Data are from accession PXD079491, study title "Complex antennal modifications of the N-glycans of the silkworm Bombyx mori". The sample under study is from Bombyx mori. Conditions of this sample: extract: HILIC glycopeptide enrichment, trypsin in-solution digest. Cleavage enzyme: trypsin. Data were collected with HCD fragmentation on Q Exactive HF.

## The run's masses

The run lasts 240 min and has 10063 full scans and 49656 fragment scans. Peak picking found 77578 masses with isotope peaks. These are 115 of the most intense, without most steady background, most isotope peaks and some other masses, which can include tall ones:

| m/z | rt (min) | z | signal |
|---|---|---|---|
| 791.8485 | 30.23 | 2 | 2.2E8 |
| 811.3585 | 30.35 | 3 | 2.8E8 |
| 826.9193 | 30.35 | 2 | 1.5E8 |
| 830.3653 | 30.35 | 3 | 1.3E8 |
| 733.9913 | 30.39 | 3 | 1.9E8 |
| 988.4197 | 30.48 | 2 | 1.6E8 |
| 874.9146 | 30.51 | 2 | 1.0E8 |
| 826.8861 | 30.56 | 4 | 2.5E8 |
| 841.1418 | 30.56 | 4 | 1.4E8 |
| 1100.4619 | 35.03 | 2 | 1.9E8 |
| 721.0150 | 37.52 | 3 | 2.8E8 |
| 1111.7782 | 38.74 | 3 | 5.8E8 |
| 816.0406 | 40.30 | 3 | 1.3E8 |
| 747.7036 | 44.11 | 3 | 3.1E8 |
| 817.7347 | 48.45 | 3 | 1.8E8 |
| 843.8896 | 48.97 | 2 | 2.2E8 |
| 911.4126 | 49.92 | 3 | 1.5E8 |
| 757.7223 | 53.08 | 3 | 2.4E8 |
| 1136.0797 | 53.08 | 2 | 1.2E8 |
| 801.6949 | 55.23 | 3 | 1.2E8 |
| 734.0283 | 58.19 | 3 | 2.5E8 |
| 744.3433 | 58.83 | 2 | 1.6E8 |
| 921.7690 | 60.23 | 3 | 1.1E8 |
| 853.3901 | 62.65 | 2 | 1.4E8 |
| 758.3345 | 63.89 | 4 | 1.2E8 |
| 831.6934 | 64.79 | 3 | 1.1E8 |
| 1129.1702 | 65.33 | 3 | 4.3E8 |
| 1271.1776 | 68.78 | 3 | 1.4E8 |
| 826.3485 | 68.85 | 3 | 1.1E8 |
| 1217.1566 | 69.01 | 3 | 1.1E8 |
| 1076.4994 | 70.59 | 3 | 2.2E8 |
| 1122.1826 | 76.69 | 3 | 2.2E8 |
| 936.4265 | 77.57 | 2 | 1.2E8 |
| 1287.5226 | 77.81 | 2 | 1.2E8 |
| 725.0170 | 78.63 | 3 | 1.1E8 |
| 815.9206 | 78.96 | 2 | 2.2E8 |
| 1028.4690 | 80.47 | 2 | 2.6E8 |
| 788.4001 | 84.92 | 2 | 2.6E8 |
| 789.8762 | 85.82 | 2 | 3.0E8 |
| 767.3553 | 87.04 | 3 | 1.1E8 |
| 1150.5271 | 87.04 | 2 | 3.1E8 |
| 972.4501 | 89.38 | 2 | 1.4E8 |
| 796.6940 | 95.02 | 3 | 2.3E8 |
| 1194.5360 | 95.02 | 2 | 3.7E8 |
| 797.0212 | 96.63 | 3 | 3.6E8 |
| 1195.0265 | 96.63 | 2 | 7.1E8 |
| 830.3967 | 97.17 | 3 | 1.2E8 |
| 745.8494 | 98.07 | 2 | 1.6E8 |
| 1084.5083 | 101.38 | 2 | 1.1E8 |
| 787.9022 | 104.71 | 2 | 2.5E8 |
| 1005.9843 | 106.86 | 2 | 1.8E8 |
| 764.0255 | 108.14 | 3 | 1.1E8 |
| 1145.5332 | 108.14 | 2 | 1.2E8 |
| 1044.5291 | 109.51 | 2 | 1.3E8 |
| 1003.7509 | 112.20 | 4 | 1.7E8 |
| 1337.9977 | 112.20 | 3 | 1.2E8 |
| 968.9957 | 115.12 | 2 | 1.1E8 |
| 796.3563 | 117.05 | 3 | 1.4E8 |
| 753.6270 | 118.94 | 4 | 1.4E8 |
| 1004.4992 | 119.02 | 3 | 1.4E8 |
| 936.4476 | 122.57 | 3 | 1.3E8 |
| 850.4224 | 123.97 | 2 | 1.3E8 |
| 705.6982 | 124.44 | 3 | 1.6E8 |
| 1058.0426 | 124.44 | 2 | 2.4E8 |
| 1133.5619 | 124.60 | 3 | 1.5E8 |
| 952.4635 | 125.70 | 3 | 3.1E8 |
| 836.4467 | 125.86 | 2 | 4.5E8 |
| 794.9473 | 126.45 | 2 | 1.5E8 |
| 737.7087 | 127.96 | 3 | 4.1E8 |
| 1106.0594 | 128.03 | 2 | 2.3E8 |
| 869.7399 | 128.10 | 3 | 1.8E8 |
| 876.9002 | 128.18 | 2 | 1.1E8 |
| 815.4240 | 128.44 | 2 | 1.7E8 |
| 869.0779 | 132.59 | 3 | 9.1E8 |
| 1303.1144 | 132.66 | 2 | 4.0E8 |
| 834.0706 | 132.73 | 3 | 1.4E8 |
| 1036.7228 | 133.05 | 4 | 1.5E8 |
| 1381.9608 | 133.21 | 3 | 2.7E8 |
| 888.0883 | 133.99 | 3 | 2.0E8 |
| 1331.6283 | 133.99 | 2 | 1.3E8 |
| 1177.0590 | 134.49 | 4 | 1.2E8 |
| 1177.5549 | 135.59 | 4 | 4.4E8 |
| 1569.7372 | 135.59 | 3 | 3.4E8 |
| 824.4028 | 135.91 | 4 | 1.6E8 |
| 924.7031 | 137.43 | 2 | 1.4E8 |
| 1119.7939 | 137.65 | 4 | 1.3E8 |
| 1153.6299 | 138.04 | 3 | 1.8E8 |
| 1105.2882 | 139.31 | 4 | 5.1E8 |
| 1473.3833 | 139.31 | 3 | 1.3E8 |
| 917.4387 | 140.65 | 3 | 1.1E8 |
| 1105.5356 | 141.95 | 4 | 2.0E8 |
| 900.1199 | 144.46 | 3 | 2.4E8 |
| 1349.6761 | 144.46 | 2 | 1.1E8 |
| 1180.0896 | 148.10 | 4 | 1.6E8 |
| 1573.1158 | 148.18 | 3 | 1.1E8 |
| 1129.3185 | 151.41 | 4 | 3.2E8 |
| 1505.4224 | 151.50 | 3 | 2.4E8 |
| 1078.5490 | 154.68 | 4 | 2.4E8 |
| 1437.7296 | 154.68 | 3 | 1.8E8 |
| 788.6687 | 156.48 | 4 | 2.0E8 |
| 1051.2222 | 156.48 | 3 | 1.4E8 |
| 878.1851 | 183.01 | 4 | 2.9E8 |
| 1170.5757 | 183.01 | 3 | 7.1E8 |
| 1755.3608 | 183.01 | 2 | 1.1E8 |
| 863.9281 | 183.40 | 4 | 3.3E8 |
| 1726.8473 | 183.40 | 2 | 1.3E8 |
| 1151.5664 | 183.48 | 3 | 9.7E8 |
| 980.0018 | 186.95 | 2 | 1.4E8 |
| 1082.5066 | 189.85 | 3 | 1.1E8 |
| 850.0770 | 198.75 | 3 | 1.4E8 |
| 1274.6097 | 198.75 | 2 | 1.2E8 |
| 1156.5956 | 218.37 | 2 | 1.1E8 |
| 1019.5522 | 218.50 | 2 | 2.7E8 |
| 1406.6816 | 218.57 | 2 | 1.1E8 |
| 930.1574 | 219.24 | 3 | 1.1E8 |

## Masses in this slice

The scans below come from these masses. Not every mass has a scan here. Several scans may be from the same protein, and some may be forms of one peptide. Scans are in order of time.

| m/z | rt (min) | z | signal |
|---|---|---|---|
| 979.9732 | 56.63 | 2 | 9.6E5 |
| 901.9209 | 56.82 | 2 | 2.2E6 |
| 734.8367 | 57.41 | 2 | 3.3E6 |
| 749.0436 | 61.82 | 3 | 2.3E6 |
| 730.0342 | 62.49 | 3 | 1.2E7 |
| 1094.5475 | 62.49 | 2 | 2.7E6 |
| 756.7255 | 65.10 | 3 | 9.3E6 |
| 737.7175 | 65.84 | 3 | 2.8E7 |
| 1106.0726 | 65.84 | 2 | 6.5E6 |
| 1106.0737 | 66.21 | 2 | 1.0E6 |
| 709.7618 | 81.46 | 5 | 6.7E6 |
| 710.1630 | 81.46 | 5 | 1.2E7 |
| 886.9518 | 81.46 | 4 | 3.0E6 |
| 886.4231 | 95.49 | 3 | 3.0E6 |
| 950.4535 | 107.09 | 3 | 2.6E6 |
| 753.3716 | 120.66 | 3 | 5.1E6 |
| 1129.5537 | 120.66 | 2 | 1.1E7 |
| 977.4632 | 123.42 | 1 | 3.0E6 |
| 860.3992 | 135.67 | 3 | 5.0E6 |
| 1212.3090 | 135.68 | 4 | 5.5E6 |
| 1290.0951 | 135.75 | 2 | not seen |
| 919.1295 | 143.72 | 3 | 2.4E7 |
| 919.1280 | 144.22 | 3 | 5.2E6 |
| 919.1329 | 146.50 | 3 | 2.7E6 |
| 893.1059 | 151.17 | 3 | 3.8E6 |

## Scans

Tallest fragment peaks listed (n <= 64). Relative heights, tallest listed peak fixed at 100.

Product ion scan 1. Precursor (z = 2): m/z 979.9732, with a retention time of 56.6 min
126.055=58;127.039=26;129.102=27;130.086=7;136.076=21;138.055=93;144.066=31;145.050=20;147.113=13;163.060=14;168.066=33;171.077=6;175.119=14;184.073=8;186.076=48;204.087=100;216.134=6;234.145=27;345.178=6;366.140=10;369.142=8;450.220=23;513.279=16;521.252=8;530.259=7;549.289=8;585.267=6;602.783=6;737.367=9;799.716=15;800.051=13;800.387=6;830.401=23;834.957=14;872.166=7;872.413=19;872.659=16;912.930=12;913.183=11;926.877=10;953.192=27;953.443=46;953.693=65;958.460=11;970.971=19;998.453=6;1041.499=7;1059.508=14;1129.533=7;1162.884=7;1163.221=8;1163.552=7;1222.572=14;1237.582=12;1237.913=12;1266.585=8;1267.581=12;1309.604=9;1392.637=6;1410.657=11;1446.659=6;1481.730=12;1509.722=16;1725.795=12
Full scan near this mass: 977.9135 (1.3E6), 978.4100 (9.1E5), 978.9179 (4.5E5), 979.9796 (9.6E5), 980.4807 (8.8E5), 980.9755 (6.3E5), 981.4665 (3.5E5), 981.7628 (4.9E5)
Peaks accounted for: y(1) +K = 147.113, y(2) +S = 234.145, y(4) +SE = 450.220, y(5) +V = 549.289, y(7) +ST = 737.367, y(10) +QTY = 1129.533, y(13) +TTD = 1446.659, b(4) = 513.279, b(7) +TTD = 830.401, b(8) +Q = 958.460, b(9) +T = 1059.508, b(9) 2+ = 530.259, b(10) +Y = 1222.572, b(11) +S = 1309.604, b(12) +T = 1410.657, b(13) +V = 1509.722, b(15) +SE = 1725.795, y(1)-H2O = 129.102, y(1)-NH3 = 130.086, y(2)-H2O = 216.134, y(3)-H2O = 345.178, b(9)-H2O = 1041.499, b(9)-H2O 2+ = 521.252, b(10)-H2O 2+ = 602.783, b(12)-H2O = 1392.637, a(13) = 1481.730, p-H2O 2+ = 970.971, imm(Y) = 136.076
Peptide: RIQDTTDQTYSTVSESK [0.99]
Protein: Titin (A0A8R2R2V0)

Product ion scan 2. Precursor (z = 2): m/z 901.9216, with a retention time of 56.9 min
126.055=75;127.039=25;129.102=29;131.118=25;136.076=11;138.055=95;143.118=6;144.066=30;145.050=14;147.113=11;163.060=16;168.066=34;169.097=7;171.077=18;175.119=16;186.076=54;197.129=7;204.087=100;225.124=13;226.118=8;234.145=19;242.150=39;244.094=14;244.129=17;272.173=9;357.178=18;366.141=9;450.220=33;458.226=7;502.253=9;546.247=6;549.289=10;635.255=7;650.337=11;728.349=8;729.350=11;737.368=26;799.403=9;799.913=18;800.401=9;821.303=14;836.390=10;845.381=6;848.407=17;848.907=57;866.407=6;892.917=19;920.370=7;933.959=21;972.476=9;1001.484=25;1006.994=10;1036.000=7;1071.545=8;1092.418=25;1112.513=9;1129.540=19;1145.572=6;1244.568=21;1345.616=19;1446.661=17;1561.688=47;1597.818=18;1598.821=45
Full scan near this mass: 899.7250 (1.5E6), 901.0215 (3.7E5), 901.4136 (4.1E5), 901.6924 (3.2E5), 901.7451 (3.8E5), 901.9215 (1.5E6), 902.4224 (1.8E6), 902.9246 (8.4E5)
Against scan 1, this peptide measures about 156.10 Da lighter. The peaks in common include scan 1's y(1), y(2), y(4), y(5), y(7), y(10) and y(13). Moved by the same mass: that scan's b(4) to 357.178 (b(3) here).
Peaks accounted for: y(1) +K = 147.113, y(2) +S = 234.145, y(4) +SE = 450.220, y(5) +V = 549.289, y(6) +T = 650.337, y(7) +S = 737.368, y(9) +TY = 1001.484, y(10) +Q = 1129.540, y(11) +D = 1244.568, y(12) +T = 1345.616, y(13) +T = 1446.661, y(14) +D = 1561.688, y(15) 2+ +Q = 845.381, b(2) +IQ = 242.150, b(3) +D = 357.178, b(4) +T = 458.226, y(1)-H2O = 129.102, y(10)-NH3 = 1112.513, b(2)-NH3 = 225.124, p-H2O 2+ = 892.917, imm(Y) = 136.076
Peptide: IQDTTDQTYSTVSESK [0.99]
Protein: Titin (A0A8R2R2V0)
Looks chimeric with: KYNPQQDDM(ox)DSDGVGDVC(cam)DNC(cam)PR (3+, m/z 901.03): y(1) = 175.119, y(2) = 272.173, y(4) = 546.247, y(6) = 821.303, y(7) = 920.370, y(9) = 1092.418

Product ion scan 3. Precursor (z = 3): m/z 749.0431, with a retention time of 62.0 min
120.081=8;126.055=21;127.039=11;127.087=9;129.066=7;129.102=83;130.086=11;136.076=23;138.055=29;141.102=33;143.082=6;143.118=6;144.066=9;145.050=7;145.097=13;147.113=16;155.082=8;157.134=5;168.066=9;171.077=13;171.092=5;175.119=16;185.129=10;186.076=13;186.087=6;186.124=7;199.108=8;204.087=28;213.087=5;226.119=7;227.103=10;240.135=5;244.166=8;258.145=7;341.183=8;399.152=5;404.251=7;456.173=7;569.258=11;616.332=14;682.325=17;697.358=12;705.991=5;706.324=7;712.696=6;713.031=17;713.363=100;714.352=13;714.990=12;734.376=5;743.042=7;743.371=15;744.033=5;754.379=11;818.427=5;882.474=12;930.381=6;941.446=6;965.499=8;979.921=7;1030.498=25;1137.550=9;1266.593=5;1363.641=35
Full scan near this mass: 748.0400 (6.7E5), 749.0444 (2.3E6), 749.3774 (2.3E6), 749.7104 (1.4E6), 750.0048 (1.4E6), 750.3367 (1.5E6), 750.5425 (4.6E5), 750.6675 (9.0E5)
Peaks accounted for: y(1) +K = 147.113, y(3) +KE = 404.251, y(5) +PD = 616.332, y(7) +TT = 818.427, y(8) +F = 965.499, y(10) +GD = 1137.550, y(11) +E = 1266.593, y(12) +P = 1363.641, y(12) 2+ = 682.325, y(18) 2+ = 1030.498, b(1) +(cam)-K = 186.124, b(6) = 754.379, b(7) +K = 882.474, b(12) 2+ = 714.352, y(1)-H2O = 129.102, y(1)-NH3 = 130.086, y(2)-H2O = 258.145, p-H2O 3+ = 743.042, p-NH3 3+ = 743.371, internal-PDK = 341.183, internal-PEGD = 399.152, internal-PEDN = 456.173, internal-PEDNL = 569.258, internal-PEDNLK = 697.358, imm(F) = 120.081
Peptide: (cam)-KPEDNLKPEGDFTTPDKEK [0.65] / K(cam)PEDNLKPEGDFTTPDKEK [0.05]
Protein: Titin (A0A8R2R2V0), if the peptide is right

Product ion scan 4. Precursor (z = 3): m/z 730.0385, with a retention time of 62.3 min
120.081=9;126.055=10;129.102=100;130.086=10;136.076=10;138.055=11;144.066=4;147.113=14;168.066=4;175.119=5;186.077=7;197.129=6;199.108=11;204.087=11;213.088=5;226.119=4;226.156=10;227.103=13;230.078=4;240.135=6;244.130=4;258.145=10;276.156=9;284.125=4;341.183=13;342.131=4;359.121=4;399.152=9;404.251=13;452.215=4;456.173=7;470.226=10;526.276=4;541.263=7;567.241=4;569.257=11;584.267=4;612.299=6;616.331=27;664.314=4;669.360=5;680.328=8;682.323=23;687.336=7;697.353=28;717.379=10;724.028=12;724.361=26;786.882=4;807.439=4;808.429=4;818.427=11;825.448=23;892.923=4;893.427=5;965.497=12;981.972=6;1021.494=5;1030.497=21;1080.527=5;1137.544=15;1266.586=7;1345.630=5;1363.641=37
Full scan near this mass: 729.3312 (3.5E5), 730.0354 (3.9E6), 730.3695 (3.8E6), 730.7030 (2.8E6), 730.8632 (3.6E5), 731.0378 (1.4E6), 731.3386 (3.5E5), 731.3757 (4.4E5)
Peaks accounted for: y(1) +K = 147.113, y(2) +E = 276.156, y(3) +K = 404.251, y(5) +PD = 616.331, y(6) +T = 717.379, y(7) +T = 818.427, y(8) +F = 965.497, y(9) +D = 1080.527, y(10) +G = 1137.544, y(11) +E = 1266.586, y(12) +P = 1363.641, y(12) 2+ = 682.323, y(17) 2+ = 981.972, y(18) 2+ +P = 1030.497, y(18) 3+ = 687.336, b(2) +KP = 226.156, b(4) +ED = 470.226, b(5) +N = 584.267, b(6) +L = 697.353, b(7) +K = 825.448, b(9) 2+ +PE = 526.276, b(11) 2+ +GD = 612.299, b(14) 2+ +FTT = 786.882, b(16) 2+ +PD = 892.923, b(18) 2+ +KE = 1021.494, y(1)-H2O = 129.102, y(1)-NH3 = 130.086, y(2)-H2O = 258.145, y(12)-H2O = 1345.630, b(4)-H2O = 452.215, b(4)-NH3 2+ = 227.103, b(5)-NH3 = 567.241, b(5)-NH3 2+ = 284.125, b(6)-NH3 = 680.328, b(7)-H2O = 807.439, b(7)-NH3 = 808.429, a(6) = 669.360, p-H2O 3+ = 724.028, p-NH3 3+ = 724.361, internal-TP = 199.108, internal-PD = 213.088, internal-DN = 230.078, internal-DK = 244.130, internal-PDK = 341.183, internal-PED = 342.131, internal-EDN = 359.121, internal-PEGD = 399.152, internal-PEDN = 456.173, internal-PEDNL = 569.257, imm(F) = 120.081, b(16) 2+ 13C = 893.427
Peptide: KPEDNLKPEGDFTTPDKEK [0.99]
Protein: Titin (A0A8R2R2V0)

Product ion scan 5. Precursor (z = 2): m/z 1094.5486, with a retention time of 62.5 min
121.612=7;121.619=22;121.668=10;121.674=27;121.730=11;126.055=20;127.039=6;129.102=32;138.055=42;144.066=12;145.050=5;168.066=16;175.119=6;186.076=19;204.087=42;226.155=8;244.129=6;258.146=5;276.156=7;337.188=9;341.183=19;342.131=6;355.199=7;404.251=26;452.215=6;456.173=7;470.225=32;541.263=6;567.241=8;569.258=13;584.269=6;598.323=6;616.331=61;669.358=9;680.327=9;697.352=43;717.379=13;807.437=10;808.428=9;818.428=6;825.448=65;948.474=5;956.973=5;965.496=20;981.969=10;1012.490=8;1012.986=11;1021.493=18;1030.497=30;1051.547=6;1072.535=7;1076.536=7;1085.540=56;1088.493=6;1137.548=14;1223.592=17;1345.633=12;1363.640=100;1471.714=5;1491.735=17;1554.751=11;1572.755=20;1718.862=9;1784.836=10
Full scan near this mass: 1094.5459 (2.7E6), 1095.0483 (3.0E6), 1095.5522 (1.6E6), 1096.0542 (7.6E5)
Same neutral mass as scan 4, at another charge and at about the same time. Shared peaks include scan 4's y(5), y(6), y(7), y(8), y(10), y(12), y(17) 2+ and y(18) 2+.
Peaks accounted for: y(2) +EK = 276.156, y(3) +K = 404.251, y(5) +PD = 616.331, y(6) +T = 717.379, y(7) +T = 818.428, y(8) +F = 965.496, y(10) +GD = 1137.548, y(12) +PE = 1363.640, y(13) +K = 1491.735, y(15) +NL = 1718.862, y(17) 2+ +ED = 981.969, y(18) 2+ +P = 1030.497, b(2) +KP = 226.155, b(3) +E = 355.199, b(4) +D = 470.225, b(5) +N = 584.269, b(6) +L = 697.352, b(7) +K = 825.448, b(9) +PE = 1051.547, b(11) +GD = 1223.592, b(13) +FT = 1471.714, b(14) +T = 1572.755, b(16) +PD = 1784.836, b(17) 2+ +K = 956.973, b(18) 2+ +E = 1021.493, y(1)-H2O = 129.102, y(2)-H2O = 258.146, y(5)-H2O = 598.323, y(8)-NH3 = 948.474, y(12)-H2O = 1345.633, b(3)-H2O = 337.188, b(4)-H2O = 452.215, b(5)-NH3 = 567.241, b(6)-NH3 = 680.327, b(7)-H2O = 807.437, b(7)-NH3 = 808.428, b(14)-H2O = 1554.751, b(18)-H2O 2+ = 1012.490, b(18)-NH3 2+ = 1012.986, a(6) = 669.358, p-H2O 2+ = 1085.540, internal-DK = 244.129, internal-PDK = 341.183, internal-PED = 342.131, internal-PEDN = 456.173, internal-PEDNL = 569.258
Peptide: KPEDNLKPEGDFTTPDKEK [0.99]
Protein: Titin (A0A8R2R2V0)

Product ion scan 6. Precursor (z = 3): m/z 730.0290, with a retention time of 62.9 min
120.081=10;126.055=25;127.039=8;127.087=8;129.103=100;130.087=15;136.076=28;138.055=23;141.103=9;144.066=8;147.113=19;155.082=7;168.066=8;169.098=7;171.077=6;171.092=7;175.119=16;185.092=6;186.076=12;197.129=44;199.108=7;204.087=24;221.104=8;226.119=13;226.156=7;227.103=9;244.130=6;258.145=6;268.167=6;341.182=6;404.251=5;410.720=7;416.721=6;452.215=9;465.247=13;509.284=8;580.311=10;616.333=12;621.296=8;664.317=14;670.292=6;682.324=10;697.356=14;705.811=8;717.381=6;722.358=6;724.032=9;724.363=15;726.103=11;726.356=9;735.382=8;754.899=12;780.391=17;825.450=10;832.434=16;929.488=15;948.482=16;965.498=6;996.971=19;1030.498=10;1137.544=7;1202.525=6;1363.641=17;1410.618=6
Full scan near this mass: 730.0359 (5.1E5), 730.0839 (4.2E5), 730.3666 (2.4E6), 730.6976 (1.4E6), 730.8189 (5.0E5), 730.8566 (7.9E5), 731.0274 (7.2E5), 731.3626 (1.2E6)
The same neutral mass as scan 5, at another charge and at about the same time. Shared peaks include scan 5's b(7), y(3), y(5), y(6), y(8), y(10), y(12) and y(18) 2+.
Peaks accounted for: y(1) +K = 147.113, y(3) +KE = 404.251, y(5) +PD = 616.333, y(6) +T = 717.381, y(8) +FT = 965.498, y(10) +GD = 1137.544, y(12) +PE = 1363.641, y(12) 2+ = 682.324, y(18) 2+ = 1030.498, b(2) +KP = 226.156, b(6) = 697.356, b(7) +K = 825.450, y(1)-H2O = 129.103, y(1)-NH3 = 130.087, y(2)-H2O = 258.145, b(3)-H2O 2+ = 169.098, b(4)-H2O = 452.215, b(4)-NH3 2+ = 227.103, p-H2O 3+ = 724.032, p-NH3 3+ = 724.363, internal-PDK = 341.182, imm(F) = 120.081
Peptide: KPEDNLKPEGDFTTPDKEK [0.99]
Protein: Titin (A0A8R2R2V0)

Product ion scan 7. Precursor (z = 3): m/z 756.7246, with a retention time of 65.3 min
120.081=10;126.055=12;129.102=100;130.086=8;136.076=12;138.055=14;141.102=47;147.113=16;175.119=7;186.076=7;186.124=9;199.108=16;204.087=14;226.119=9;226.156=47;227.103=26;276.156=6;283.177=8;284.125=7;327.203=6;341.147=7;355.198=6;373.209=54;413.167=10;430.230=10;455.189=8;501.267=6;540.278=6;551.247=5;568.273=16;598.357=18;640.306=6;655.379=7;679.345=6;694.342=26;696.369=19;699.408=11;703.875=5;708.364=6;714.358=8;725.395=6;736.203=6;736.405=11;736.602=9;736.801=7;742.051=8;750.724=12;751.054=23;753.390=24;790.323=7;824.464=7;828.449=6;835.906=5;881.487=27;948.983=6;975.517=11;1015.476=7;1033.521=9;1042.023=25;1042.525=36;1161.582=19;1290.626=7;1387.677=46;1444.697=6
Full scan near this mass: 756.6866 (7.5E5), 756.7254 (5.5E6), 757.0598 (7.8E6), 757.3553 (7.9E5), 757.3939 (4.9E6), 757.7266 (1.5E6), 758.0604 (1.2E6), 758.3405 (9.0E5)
Peaks accounted for: y(1) +K = 147.113, y(2) +E = 276.156, y(3) +P = 373.209, y(5) +PK = 598.357, y(6) +T = 699.408, y(7) +E = 828.449, y(8) +F = 975.517, y(10) +GE = 1161.582, y(11) +E = 1290.626, y(12) +P = 1387.677, y(12) 2+ = 694.342, y(18) 2+ = 1042.023, b(1) +(cam)-K = 186.124, b(2) +P = 283.177, b(5) +QDN = 640.306, b(6) +L = 753.390, b(7) +K = 881.487, b(14) 2+ = 835.906, y(1)-H2O = 129.102, y(1)-NH3 = 130.086, y(3)-H2O = 355.198, a(6) = 725.395, p-H2O 3+ = 750.724, p-NH3 3+ = 751.054, internal-TP = 199.108, internal-PQ = 226.119, internal-KP = 226.156, internal-PE = 227.103, internal-PEG = 284.125, internal-TPK = 327.203, internal-PQD = 341.147, internal-PEGE = 413.167, internal-PQDN = 455.189, internal-PQDNL = 568.273, internal-PQDNLK = 696.369, imm(F) = 120.081, y(18) 2+ 13C = 1042.525
Peptide: (cam)-KPQDNLKPEGEFETPKPEK [0.75] / K(cam)PQDNLKPEGEFETPKPEK [0.10]
Protein: Titin (A0A8R2R2V0)

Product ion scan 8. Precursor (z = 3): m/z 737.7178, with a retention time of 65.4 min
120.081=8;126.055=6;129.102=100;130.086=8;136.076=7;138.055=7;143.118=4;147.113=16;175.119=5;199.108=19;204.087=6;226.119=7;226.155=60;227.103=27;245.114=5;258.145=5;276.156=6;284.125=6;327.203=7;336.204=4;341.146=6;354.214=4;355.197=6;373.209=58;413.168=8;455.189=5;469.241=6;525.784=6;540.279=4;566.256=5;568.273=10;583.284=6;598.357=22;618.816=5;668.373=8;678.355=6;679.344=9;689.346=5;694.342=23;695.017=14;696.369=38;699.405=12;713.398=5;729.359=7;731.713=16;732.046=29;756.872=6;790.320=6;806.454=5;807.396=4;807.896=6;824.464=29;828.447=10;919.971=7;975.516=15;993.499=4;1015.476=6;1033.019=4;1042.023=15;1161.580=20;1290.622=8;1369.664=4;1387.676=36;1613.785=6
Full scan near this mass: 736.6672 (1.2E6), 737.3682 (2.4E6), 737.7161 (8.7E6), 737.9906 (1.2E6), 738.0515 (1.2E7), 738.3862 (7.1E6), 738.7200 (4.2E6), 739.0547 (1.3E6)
Peaks accounted for: y(1) +K = 147.113, y(2) +E = 276.156, y(3) +P = 373.209, y(5) +PK = 598.357, y(6) +T = 699.405, y(7) +E = 828.447, y(8) +F = 975.516, y(10) +GE = 1161.580, y(11) +E = 1290.622, y(12) +P = 1387.676, y(12) 2+ = 694.342, y(17) 2+ = 993.499, y(18) 2+ +P = 1042.023, y(18) 3+ = 695.017, b(2) +KP = 226.155, b(3) +Q = 354.214, b(4) +D = 469.241, b(5) +N = 583.284, b(6) +L = 696.369, b(7) +K = 824.464, b(9) 2+ +PE = 525.784, b(11) 2+ +GE = 618.816, b(13) 2+ +FE = 756.872, b(14) +T = 1613.785, b(14) 2+ = 807.396, b(16) 2+ +PK = 919.971, b(18) 2+ +PE = 1033.019, y(1)-H2O = 129.102, y(1)-NH3 = 130.086, y(2)-H2O = 258.145, y(3)-H2O = 355.197, y(12)-H2O = 1369.664, b(3)-H2O = 336.204, b(4)-H2O 2+ = 226.119, b(5)-NH3 = 566.256, b(6)-H2O = 678.355, b(6)-NH3 = 679.344, b(7)-H2O = 806.454, a(6) = 668.373, p-H2O 3+ = 731.713, p-NH3 3+ = 732.046, internal-TP = 199.108, internal-PE = 227.103, internal-PEG = 284.125, internal-TPK = 327.203, internal-PQD = 341.146, internal-PEGE = 413.168, internal-PQDN = 455.189, internal-PQDNL = 568.273, imm(F) = 120.081, b(14) 2+ 13C = 807.896
Peptide: KPQDNLKPEGEFETPKPEK [0.99]
Protein: Titin (A0A8R2R2V0)

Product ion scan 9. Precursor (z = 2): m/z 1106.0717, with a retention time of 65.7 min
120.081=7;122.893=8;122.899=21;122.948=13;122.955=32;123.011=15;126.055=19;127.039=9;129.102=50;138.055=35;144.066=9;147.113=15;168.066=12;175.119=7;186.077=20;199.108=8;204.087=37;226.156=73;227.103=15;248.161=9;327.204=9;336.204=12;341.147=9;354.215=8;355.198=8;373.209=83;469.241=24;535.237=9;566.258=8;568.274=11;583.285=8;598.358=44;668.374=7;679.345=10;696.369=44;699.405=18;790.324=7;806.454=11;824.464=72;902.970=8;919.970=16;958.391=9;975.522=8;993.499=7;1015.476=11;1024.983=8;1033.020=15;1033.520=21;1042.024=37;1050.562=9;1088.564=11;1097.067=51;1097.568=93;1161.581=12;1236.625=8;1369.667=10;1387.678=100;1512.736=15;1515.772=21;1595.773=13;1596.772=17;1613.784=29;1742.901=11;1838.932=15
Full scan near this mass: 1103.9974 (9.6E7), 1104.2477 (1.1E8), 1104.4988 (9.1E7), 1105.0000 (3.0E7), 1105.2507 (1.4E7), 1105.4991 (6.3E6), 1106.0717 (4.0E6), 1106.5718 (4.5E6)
The same neutral mass as scan 8, at another charge and at about the same time. Recurring here: scan 8's y(3), y(5), y(6), y(8), y(10), y(12), y(17) 2+ and y(18) 2+.
Peaks accounted for: y(1) +K = 147.113, y(3) +PE = 373.209, y(5) +PK = 598.358, y(6) +T = 699.405, y(8) +FE = 975.522, y(10) +GE = 1161.581, y(12) +PE = 1387.678, y(13) +K = 1515.772, y(15) +NL = 1742.901, y(17) 2+ +QD = 993.499, y(18) 2+ +P = 1042.024, b(2) +KP = 226.156, b(3) +Q = 354.215, b(4) +D = 469.241, b(5) +N = 583.285, b(6) +L = 696.369, b(7) +K = 824.464, b(9) +PE = 1050.562, b(11) +GE = 1236.625, b(13) +FE = 1512.736, b(14) +T = 1613.784, b(16) +PK = 1838.932, b(16) 2+ = 919.970, b(18) 2+ +PE = 1033.020, y(1)-H2O = 129.102, y(3)-H2O = 355.198, y(12)-H2O = 1369.667, b(3)-H2O = 336.204, b(5)-NH3 = 566.258, b(6)-NH3 = 679.345, b(7)-H2O = 806.454, b(14)-H2O = 1595.773, b(14)-NH3 = 1596.772, a(6) = 668.374, p-H2O 2+ = 1097.067, p-NH3 2+ = 1097.568, internal-TP = 199.108, internal-PE = 227.103, internal-TPK = 327.204, internal-PQD = 341.147, internal-PQDNL = 568.274, imm(F) = 120.081, b(18) 2+ 13C = 1033.520
Peptide: KPQDNLKPEGEFETPKPEK [0.99]
Protein: Titin (A0A8R2R2V0)

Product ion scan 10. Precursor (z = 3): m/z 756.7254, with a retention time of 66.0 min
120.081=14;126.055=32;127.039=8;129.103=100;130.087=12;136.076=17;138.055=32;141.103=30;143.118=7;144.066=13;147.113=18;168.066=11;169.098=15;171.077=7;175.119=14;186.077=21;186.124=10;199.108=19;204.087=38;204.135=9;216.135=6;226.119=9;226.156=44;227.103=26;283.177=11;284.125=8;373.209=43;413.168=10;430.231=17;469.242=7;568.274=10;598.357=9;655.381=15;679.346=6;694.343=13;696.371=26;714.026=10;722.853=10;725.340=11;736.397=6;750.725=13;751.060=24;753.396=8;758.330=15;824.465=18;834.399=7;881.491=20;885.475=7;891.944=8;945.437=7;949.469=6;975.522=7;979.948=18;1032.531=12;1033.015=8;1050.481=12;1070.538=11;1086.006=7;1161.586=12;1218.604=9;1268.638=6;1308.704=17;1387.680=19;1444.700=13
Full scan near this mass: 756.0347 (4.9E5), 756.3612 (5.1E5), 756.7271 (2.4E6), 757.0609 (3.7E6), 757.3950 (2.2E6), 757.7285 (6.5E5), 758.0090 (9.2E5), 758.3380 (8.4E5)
Peaks accounted for: nothing assigned
Peptide: no reliable match

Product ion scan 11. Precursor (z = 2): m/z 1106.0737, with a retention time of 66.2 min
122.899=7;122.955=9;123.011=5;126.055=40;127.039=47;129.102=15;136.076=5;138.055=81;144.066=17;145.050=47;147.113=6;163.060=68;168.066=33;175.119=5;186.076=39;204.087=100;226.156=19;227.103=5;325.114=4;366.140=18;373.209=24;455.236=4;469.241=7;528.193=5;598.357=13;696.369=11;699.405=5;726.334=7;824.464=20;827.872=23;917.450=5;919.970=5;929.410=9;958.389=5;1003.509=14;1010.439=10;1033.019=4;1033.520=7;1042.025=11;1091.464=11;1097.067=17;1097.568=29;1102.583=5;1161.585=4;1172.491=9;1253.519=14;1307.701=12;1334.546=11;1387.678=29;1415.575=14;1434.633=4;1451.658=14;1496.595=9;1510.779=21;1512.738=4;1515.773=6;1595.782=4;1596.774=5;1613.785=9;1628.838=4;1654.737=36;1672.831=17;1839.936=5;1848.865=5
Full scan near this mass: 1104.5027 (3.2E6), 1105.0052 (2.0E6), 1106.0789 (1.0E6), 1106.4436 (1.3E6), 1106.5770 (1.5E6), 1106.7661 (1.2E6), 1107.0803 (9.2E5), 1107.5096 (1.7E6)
The same neutral mass as scan 8, at another charge. The peaks in common include that scan's b(18) 2+, y(1), y(3), y(5), y(6), y(10), y(12) and y(18) 2+.
Peaks accounted for: y(1) +K = 147.113, y(3) +PE = 373.209, y(5) +PK = 598.357, y(6) +T = 699.405, y(10) = 1161.585, y(12) +PE = 1387.678, y(13) +K = 1515.773, y(18) 2+ = 1042.025, b(2) +KP = 226.156, b(4) +QD = 469.241, b(6) +NL = 696.369, b(7) +K = 824.464, b(13) = 1512.738, b(14) +T = 1613.785, b(16) 2+ +PK = 919.970, b(18) 2+ +PE = 1033.019, y(1)-H2O = 129.102, b(14)-H2O = 1595.782, p-H2O 2+ = 1097.067, b(18) 2+ 13C = 1033.520, p-H2O 2+ 13C = 1097.568, b(14)-H2O 13C = 1596.774
Peptide: KPQDNLKPEGEFETPKPEK [0.99]
Protein: Titin (A0A8R2R2V0)

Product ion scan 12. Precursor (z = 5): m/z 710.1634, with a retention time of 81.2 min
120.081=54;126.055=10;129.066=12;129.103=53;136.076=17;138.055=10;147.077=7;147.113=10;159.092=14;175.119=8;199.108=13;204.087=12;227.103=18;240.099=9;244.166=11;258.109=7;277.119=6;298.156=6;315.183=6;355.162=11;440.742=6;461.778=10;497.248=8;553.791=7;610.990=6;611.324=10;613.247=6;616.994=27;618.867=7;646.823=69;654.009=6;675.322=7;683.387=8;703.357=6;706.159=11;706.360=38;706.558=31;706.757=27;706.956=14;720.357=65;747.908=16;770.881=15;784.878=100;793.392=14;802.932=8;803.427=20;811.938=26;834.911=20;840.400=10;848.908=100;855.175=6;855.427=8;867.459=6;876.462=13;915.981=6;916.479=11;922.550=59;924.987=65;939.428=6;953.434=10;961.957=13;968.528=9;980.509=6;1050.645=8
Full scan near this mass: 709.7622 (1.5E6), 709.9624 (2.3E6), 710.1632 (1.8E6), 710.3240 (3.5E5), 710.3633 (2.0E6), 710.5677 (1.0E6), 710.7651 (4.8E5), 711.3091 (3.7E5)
Peaks accounted for: y(1) +K = 147.113, y(2) +P = 244.166, y(8) = 922.550, y(8) 2+ = 461.778, y(9) +K = 1050.645, y(10) 2+ +W = 618.867, y(11) 2+ +E = 683.387, y(12) 2+ +E = 747.908, y(13) 2+ +Q = 811.938, y(14) 2+ +E = 876.462, y(15) 2+ +P = 924.987, y(15) 3+ = 616.994, b(4) = 497.248, b(7) 2+ +NLR = 440.742, b(9) 2+ +PE = 553.791, b(11) 2+ +GE = 646.823, b(12) 2+ +F = 720.357, b(13) 2+ +E = 784.878, b(14) 2+ +Q = 848.908, b(16) 2+ +PE = 961.957, y(1)-H2O = 129.103, y(13)-H2O 2+ = 802.932, y(13)-NH3 2+ = 803.427, y(14)-H2O 2+ = 867.459, y(15)-H2O 2+ = 915.981, y(15)-NH3 2+ = 916.479, y(16)-NH3 2+ = 980.509, b(14)-NH3 2+ = 840.400, b(16)-NH3 2+ = 953.434, p-H2O 5+ = 706.159, p-NH3 5+ = 706.360, internal-PE-CO = 199.108, internal-PE = 227.103, internal-EQ-H2O = 240.099, internal-EQ = 258.109, internal-EF = 277.119, internal-WK = 315.183, internal-EQP = 355.162, internal-PEQEE = 613.247, imm(F) = 120.081, imm(W) = 159.092, p-NH3 5+ 13C = 706.558, p-NH3 5+ 13C2 = 706.757, p-NH3 5+ 13C3 = 706.956
Peptide: RPQDNLRPEGEFEQPEQEEWKPAERPKPK isolated at M+2 [0.99]
Protein: Titin (A0A8R2R2V0)

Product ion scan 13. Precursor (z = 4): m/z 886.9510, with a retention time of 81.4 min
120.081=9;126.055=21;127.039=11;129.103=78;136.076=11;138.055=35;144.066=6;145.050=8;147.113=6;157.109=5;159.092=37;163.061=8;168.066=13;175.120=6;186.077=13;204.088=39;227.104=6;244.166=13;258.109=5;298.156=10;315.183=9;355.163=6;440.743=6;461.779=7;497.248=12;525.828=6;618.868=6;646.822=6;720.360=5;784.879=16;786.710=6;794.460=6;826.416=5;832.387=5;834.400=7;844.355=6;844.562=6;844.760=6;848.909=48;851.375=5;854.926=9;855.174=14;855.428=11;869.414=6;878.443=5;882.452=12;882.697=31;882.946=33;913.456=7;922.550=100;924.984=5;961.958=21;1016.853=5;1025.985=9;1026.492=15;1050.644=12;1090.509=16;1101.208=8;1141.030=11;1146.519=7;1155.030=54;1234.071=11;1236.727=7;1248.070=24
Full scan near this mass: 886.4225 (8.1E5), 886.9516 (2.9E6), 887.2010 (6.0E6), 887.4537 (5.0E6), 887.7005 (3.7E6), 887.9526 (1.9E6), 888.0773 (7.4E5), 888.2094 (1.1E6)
Peaks accounted for: y(1) +K = 147.113, y(2) +P = 244.166, y(4) 3+ +PK = 157.109, y(8) = 922.550, y(8) 2+ = 461.779, y(9) +K = 1050.644, y(9) 2+ = 525.828, y(10) +W = 1236.727, y(10) 2+ = 618.868, y(15) 2+ = 924.984, y(25) 3+ = 1016.853, b(4) = 497.248, b(7) 2+ +NLR = 440.743, b(11) 2+ = 646.822, b(12) 2+ +F = 720.360, b(13) 2+ +E = 784.879, b(14) 2+ +Q = 848.909, b(16) 2+ +PE = 961.958, b(17) 2+ +Q = 1025.985, b(18) 2+ +E = 1090.509, b(19) 2+ +E = 1155.030, b(20) 2+ +W = 1248.070, b(20) 3+ = 832.387, b(27) 3+ = 1101.208, y(1)-H2O = 129.103, b(19)-NH3 2+ = 1146.519, p-H2O 4+ = 882.452, p-NH3 4+ = 882.697, internal-PE = 227.104, internal-EQ = 258.109, internal-WK = 315.183, internal-EQP = 355.163, imm(F) = 120.081, imm(W) = 159.092, p-NH3 4+ 13C = 882.946, b(17) 2+ 13C = 1026.492
Peptide: RPQDNLRPEGEFEQPEQEEWKPAERPKPK [0.99]
Protein: Titin (A0A8R2R2V0)

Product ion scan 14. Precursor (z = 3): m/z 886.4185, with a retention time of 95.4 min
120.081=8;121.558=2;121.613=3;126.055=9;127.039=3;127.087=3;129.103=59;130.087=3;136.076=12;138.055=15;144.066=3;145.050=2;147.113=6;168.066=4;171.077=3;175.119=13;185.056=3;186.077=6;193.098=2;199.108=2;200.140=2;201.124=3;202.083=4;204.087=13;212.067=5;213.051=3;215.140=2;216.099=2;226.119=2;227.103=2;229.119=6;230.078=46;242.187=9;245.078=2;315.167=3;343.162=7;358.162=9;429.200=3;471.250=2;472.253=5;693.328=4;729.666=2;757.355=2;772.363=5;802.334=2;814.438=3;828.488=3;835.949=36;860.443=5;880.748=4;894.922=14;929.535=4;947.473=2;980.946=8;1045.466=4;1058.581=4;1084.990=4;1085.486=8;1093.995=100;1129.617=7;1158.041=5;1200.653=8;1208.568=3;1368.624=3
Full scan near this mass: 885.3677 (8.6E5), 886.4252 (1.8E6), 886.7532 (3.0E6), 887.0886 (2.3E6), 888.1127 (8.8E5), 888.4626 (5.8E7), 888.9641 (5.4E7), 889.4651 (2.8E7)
Peaks accounted for: y(1) +R = 175.119, y(4) +PAE = 472.253, y(6) +WR = 814.438, y(11) 2+ = 693.328, y(12) 2+ +Q = 757.355, y(14) 2+ +FQ = 894.922, y(16) 2+ +GD = 980.946, y(17) 2+ +E = 1045.466, y(18) 2+ +P = 1093.995, y(19) 2+ +K = 1158.041, y(19) 3+ = 772.363, b(2) +DN = 230.078, b(3) +L = 343.162, y(11)-NH3 = 1368.624, y(18)-NH3 2+ = 1085.486, b(2)-H2O = 212.067, b(2)-NH3 = 213.051, b(18)-NH3 2+ = 1084.990, a(2) = 202.083, a(3) = 315.167, p-NH3 3+ = 880.748, internal-PE-CO = 199.108, internal-QP = 226.119, internal-PE = 227.103, internal-LK = 242.187, imm(F) = 120.081
Peptide: DNLKPEGDFQQPESEEWRPAER [0.99]
Protein: Titin (A0A8R2R2V0)

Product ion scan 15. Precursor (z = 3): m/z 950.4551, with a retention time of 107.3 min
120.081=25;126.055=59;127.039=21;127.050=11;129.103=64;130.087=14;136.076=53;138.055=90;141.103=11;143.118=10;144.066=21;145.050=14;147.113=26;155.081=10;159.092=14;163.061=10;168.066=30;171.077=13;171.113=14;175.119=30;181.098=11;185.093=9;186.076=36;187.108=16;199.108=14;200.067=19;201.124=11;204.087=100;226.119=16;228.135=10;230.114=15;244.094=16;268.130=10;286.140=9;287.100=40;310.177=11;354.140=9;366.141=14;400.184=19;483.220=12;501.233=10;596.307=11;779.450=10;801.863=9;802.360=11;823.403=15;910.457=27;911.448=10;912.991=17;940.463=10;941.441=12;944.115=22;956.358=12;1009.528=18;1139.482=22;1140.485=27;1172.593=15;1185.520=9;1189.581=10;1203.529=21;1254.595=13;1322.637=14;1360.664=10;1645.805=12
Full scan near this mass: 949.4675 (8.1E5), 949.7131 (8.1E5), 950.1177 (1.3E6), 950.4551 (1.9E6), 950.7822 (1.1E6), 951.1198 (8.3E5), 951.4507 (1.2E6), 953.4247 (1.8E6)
Peaks accounted for: y(1) +K = 147.113, y(2) +Y = 310.177, y(8) = 910.457, y(9) +V = 1009.528, y(10) +Y = 1172.593, y(12) +ST = 1360.664, y(15) +PTS = 1645.805, y(15) 2+ = 823.403, b(3) +ESH = 354.140, b(11) = 1203.529, y(1)-H2O = 129.103, y(1)-NH3 = 130.087, b(11)-H2O = 1185.520, p-H2O 3+ = 944.115, internal-N(deam)GI = 286.140, imm(Y) = 136.076
Peptide: ESHYDTGKN(deam)GIPTSSTYVAEESALYK isolated at M+1 [0.90]
Protein: Titin (A0A8R2R2V0)

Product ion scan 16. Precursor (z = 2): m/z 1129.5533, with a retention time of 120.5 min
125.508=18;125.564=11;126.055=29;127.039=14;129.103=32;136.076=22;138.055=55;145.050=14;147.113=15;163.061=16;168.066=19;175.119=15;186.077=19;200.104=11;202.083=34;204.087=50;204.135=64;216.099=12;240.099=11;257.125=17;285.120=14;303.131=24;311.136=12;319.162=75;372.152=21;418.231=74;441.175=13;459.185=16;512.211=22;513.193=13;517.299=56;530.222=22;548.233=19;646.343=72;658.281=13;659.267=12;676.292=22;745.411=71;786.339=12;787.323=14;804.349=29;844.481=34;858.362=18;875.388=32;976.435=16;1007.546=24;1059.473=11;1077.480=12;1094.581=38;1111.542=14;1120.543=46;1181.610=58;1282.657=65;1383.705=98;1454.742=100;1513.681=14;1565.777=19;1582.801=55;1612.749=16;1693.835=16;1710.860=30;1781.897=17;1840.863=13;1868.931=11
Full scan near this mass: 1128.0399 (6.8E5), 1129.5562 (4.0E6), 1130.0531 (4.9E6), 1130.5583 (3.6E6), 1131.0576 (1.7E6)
Peaks accounted for: y(1) +K = 147.113, y(2) +G = 204.135, y(3) +D = 319.162, y(4) +V = 418.231, y(5) +V = 517.299, y(6) +E = 646.343, y(7) +V = 745.411, y(8) +V = 844.481, y(9) +Y = 1007.546, y(10) +S = 1094.581, y(11) +S = 1181.610, y(12) +T = 1282.657, y(13) +T = 1383.705, y(14) +A = 1454.742, y(15) +Q = 1582.801, y(16) +Q = 1710.860, y(17) +A = 1781.897, y(18) +S = 1868.931, b(2) +SN = 202.083, b(3) +T = 303.131, b(6) +SSA = 548.233, b(7) +Q = 676.292, b(8) +Q = 804.349, b(9) +A = 875.388, b(10) +T = 976.435, b(11) +T = 1077.480, b(15) = 1513.681, b(16) +V = 1612.749, b(18) +EV = 1840.863, y(1)-H2O = 129.103, y(15)-NH3 = 1565.777, y(16)-NH3 = 1693.835, b(3)-H2O = 285.120, b(4)-H2O = 372.152, b(5)-H2O = 459.185, b(6)-H2O = 530.222, b(7)-H2O = 658.281, b(7)-NH3 = 659.267, b(8)-H2O = 786.339, b(8)-NH3 = 787.323, b(9)-NH3 = 858.362, b(11)-H2O = 1059.473, p-H2O 2+ = 1120.543, internal-AQ = 200.104, internal-NT = 216.099, internal-QQ = 257.125, imm(Y) = 136.076
Peptide: SNTSSAQQATTSSYVVEVVDGK [0.99]
Protein: Titin (A0A8R2R2V0)

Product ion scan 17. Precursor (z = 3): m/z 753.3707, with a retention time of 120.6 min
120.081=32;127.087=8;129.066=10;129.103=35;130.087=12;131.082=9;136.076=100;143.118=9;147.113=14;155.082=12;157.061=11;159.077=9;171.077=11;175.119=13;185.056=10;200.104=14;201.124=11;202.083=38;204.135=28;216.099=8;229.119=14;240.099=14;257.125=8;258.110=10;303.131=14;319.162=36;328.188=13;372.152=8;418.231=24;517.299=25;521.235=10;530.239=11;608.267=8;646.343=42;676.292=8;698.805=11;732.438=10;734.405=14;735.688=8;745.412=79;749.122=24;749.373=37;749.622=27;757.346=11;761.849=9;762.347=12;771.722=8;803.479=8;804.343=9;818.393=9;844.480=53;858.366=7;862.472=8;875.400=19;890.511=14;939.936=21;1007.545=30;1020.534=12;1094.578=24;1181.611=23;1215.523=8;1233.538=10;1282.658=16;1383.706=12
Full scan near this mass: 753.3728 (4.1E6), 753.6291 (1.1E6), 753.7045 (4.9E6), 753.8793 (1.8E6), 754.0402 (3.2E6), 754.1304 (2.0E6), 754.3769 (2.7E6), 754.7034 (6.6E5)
Same neutral mass as scan 16, at another charge and at about the same time. Shared peaks include that scan's y(6), y(7), y(8), y(9), y(10), y(11), y(12) and y(13).
Peaks accounted for: y(1) +K = 147.113, y(2) +G = 204.135, y(3) +D = 319.162, y(4) +V = 418.231, y(5) +V = 517.299, y(6) +E = 646.343, y(7) +V = 745.412, y(8) +V = 844.480, y(9) +Y = 1007.545, y(10) +S = 1094.578, y(11) +S = 1181.611, y(12) +T = 1282.658, y(13) +T = 1383.706, b(2) +SN = 202.083, b(3) +T = 303.131, b(7) = 676.292, y(1)-H2O = 129.103, y(1)-NH3 = 130.087, b(2)-NH3 = 185.056, b(4)-H2O = 372.152, b(9)-NH3 = 858.366, b(13)-H2O = 1233.538, internal-SA-CO = 131.082, internal-SA = 159.077, internal-AQ = 200.104, internal-VE-CO = 201.124, internal-NT = 216.099, internal-VE = 229.119, internal-QQ = 257.125, internal-VVE = 328.188, imm(Y) = 136.076
Peptide: SNTSSAQQATTSSYVVEVVDGK [0.99]
Protein: Titin (A0A8R2R2V0)

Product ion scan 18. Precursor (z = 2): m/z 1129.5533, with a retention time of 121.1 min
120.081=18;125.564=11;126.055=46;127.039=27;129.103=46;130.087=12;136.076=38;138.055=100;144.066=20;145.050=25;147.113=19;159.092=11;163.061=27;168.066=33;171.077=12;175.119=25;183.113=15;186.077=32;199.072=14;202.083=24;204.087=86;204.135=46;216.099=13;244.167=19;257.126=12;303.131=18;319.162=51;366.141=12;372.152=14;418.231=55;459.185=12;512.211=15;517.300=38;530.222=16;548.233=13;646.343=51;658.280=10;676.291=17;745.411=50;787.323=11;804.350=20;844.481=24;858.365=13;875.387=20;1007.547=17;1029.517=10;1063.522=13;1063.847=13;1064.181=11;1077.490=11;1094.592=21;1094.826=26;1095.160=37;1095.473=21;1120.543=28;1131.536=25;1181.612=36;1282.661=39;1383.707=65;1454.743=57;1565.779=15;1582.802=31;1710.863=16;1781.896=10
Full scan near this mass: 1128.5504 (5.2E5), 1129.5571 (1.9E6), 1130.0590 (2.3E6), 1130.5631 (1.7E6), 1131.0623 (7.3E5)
Same precursor as scan 16. Shared peaks include that scan's y(9), y(11), y(12), y(13), y(14), y(15), y(16) and y(17).
Peaks accounted for: y(1) +K = 147.113, y(2) +G = 204.135, y(3) +D = 319.162, y(4) +V = 418.231, y(5) +V = 517.300, y(6) +E = 646.343, y(7) +V = 745.411, y(8) +V = 844.481, y(9) +Y = 1007.547, y(11) +SS = 1181.612, y(12) +T = 1282.661, y(13) +T = 1383.707, y(14) +A = 1454.743, y(15) +Q = 1582.802, y(16) +Q = 1710.863, y(17) +A = 1781.896, b(2) +SN = 202.083, b(3) +T = 303.131, b(6) +SSA = 548.233, b(7) +Q = 676.291, b(8) +Q = 804.350, b(9) +A = 875.387, b(11) +TT = 1077.490, y(1)-H2O = 129.103, y(1)-NH3 = 130.087, y(15)-NH3 = 1565.779, b(4)-H2O = 372.152, b(5)-H2O = 459.185, b(6)-H2O = 530.222, b(7)-H2O = 658.280, b(8)-NH3 = 787.323, b(9)-NH3 = 858.365, p-H2O 2+ = 1120.543, internal-NT = 216.099, internal-QQ = 257.126, imm(Y) = 136.076
Peptide: SNTSSAQQATTSSYVVEVVDGK [0.99]
Protein: Titin (A0A8R2R2V0)

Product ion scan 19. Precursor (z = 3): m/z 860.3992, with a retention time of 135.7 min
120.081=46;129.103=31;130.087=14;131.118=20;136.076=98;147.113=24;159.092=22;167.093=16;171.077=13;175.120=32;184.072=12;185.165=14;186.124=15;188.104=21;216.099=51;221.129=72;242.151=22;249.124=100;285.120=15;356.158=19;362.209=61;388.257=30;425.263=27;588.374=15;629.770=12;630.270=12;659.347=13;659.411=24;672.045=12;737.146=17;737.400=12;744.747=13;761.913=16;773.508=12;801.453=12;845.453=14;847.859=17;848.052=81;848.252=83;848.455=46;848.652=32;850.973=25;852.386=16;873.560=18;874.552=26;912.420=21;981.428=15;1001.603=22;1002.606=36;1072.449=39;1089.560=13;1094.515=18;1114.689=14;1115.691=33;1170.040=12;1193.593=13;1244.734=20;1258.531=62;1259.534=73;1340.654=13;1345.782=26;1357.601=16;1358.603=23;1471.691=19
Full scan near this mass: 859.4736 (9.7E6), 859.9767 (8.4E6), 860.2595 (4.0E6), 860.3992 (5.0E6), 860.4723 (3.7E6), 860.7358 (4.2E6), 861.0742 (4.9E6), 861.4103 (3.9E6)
Peaks accounted for: y(1) +R = 175.120, y(5) = 659.347, y(9) = 1089.560, a(2) = 186.124, imm(F) = 120.081, imm(Y) = 136.076
Peptide: NVNQTDSSNFYGYDTTIQNELR [0.60]
Protein: Titin (A0A8R2R2V0), if the peptide is right
Looks chimeric with: NTSATELQTIATVGALK (2+, m/z 859.48): y(1) = 147.113, b(2) = 216.099, y(4) = 388.257, y(6) = 588.374, y(7) = 659.411, y(10) = 1001.603, y(11) = 1114.689

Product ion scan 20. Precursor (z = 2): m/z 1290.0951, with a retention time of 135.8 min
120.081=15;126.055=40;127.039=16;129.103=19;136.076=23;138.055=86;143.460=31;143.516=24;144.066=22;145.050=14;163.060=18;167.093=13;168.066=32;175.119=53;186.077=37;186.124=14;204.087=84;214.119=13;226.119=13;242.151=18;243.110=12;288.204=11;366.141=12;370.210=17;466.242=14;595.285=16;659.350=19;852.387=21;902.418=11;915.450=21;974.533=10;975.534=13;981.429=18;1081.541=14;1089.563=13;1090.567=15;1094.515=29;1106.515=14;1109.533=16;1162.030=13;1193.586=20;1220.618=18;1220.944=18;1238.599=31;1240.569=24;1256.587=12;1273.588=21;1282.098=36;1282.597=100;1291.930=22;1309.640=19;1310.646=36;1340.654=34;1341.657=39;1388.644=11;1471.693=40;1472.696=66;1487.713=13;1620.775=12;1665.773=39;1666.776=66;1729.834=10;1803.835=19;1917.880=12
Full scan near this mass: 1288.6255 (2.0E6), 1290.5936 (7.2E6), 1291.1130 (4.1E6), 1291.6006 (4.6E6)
Peaks accounted for: y(1) +R = 175.119, y(2) +L = 288.204, y(5) +QNE = 659.350, y(8) +TTI = 974.533, y(9) +D = 1089.563, y(11) +GY = 1309.640, y(12) +Y = 1472.696, b(2) +NV = 214.119, y(15)-NH3 = 1803.835, y(15)-NH3 2+ = 902.418, a(2) = 186.124, imm(F) = 120.081, imm(Y) = 136.076, y(9) 13C = 1090.567
Peptide: NVNQTDSSNFYGYDTTIQNELR [0.90]
Protein: Titin (A0A8R2R2V0)

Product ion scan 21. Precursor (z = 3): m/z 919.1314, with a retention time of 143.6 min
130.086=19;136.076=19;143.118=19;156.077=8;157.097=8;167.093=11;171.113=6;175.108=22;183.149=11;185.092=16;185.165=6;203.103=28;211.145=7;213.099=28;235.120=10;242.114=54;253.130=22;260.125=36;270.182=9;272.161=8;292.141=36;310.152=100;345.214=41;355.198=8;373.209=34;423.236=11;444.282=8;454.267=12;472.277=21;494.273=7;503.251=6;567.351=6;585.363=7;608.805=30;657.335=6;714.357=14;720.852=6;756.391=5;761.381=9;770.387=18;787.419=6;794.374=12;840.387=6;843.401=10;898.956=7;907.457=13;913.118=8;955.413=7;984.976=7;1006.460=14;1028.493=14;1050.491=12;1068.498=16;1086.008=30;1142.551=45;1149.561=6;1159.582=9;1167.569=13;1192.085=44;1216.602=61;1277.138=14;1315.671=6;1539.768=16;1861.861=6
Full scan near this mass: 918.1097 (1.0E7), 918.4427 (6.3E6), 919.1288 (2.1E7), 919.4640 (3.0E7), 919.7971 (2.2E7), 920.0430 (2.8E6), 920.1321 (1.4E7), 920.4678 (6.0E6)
Peaks accounted for: y(9) = 1159.582, y(10) +G = 1216.602, y(10) 2+ = 608.805, y(19) 2+ = 1192.085, y(21) 2+ +AV = 1277.138, b(2) +TT = 203.103, b(4) +AV = 373.209, b(13) = 1539.768, b(13) 2+ = 770.387, y(1)-NH3 = 130.086, y(9)-NH3 = 1142.551, b(2)-H2O = 185.092, b(4)-H2O = 355.198, b(13)-H2O 2+ = 761.381, a(2) = 175.108, a(4) = 345.214, p-H2O 3+ = 913.118, internal-TAV = 272.161
Peptide: TTAVHHEDHLRLEGD(me)FQEPERPK [0.10] / TTAVHHEDHLRLEGDFQEPE(me)RPK [0.05] / TTAVHHEDHLRLEGDFQE(me)PERPK [0.05] / TTAVHHEDHLRLEGDFQEPER(me)PK [0.05]
Protein: Titin (A0A8R2R2V0), if the peptide is right

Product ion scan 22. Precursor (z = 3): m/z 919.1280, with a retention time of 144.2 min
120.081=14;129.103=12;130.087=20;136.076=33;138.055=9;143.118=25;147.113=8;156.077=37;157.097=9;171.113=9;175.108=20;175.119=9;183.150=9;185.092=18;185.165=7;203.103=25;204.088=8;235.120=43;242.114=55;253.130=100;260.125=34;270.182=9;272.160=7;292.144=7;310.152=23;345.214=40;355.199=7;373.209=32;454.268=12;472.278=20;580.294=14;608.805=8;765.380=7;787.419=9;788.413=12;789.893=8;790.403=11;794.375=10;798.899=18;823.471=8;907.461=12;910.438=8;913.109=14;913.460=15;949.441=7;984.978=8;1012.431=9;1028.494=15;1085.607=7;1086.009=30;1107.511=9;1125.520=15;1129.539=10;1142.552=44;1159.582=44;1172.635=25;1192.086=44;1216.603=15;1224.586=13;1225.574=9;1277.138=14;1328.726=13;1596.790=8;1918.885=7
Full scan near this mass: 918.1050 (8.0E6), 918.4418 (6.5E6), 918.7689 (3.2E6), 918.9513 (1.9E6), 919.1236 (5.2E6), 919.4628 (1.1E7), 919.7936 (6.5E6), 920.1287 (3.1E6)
Peaks accounted for: nothing assigned
Peptide: not identified

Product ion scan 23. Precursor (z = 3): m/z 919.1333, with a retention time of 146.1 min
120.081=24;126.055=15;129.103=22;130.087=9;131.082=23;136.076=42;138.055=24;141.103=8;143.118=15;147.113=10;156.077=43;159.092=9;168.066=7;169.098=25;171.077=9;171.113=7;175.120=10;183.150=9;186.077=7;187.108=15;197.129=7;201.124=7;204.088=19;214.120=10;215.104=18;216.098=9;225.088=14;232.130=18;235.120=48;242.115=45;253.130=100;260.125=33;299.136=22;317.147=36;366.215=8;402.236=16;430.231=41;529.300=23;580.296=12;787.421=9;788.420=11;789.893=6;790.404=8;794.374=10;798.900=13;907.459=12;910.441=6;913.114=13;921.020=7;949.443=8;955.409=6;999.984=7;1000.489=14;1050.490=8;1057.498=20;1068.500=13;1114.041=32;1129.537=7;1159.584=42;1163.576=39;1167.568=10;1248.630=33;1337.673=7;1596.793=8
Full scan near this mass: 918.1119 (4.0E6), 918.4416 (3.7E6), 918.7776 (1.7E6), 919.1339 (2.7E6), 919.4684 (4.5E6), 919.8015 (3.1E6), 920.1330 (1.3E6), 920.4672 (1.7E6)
Peaks accounted for: nothing assigned
Peptide: unidentified

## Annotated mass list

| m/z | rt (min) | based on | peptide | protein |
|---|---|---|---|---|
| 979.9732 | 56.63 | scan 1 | RIQDTTDQTYSTVSESK | Titin (A0A8R2R2V0) |
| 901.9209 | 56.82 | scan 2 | IQDTTDQTYSTVSESK | Titin (A0A8R2R2V0) |
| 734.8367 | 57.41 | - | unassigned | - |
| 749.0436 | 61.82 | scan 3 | (cam)-KPEDNLKPEGDFTTPDKEK (uncertain) | Titin (A0A8R2R2V0), if the peptide is right |
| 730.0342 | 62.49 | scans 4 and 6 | KPEDNLKPEGDFTTPDKEK | Titin (A0A8R2R2V0) |
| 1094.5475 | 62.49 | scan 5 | KPEDNLKPEGDFTTPDKEK | Titin (A0A8R2R2V0) |
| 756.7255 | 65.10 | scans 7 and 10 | (cam)-KPQDNLKPEGEFETPKPEK (site uncertain) | Titin (A0A8R2R2V0) |
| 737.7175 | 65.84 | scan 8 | KPQDNLKPEGEFETPKPEK | Titin (A0A8R2R2V0) |
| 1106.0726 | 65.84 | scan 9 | KPQDNLKPEGEFETPKPEK | Titin (A0A8R2R2V0) |
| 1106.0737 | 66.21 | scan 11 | KPQDNLKPEGEFETPKPEK | Titin (A0A8R2R2V0) |
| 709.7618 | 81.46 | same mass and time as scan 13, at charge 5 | RPQDNLRPEGEFEQPEQEEWKPAERPKPK | Titin (A0A8R2R2V0) |
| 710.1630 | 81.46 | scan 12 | RPQDNLRPEGEFEQPEQEEWKPAERPKPK isolated at M+2 | Titin (A0A8R2R2V0) |
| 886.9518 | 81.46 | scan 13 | RPQDNLRPEGEFEQPEQEEWKPAERPKPK | Titin (A0A8R2R2V0) |
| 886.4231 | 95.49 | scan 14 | DNLKPEGDFQQPESEEWRPAER | Titin (A0A8R2R2V0) |
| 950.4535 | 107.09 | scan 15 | ESHYDTGKN(deam)GIPTSSTYVAEESALYK isolated at M+1 | Titin (A0A8R2R2V0) |
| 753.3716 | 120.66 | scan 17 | SNTSSAQQATTSSYVVEVVDGK | Titin (A0A8R2R2V0) |
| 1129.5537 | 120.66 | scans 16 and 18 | SNTSSAQQATTSSYVVEVVDGK | Titin (A0A8R2R2V0) |
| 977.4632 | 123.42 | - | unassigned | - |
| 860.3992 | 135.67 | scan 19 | NVNQTDSSNFYGYDTTIQNELR (uncertain) | Titin (A0A8R2R2V0), if the peptide is right |
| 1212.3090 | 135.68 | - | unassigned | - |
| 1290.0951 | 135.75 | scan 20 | NVNQTDSSNFYGYDTTIQNELR | Titin (A0A8R2R2V0) |
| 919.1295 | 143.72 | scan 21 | TTAVHHEDHLRLEGD(me)FQEPERPK (only a guess) | Titin (A0A8R2R2V0), if the peptide is right |
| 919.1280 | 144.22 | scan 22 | unassigned | - |
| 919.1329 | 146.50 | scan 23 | unassigned | - |
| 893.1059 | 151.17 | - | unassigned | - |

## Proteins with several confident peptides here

- Scans 1, 2, 4, 5, 6, 7, 8, 9, 11, 12, 13, 14, 15, 16, 17, 18 and 20: 9 peptides of Titin (A0A8R2R2V0). These scans cover residues 507-528, 551-572, 617-642, 677-693, 1240-1258, 1330-1351, 1356-1374 and 1385-1413 of its 4171 residues. Scans 3, 19 and 21 may belong here too.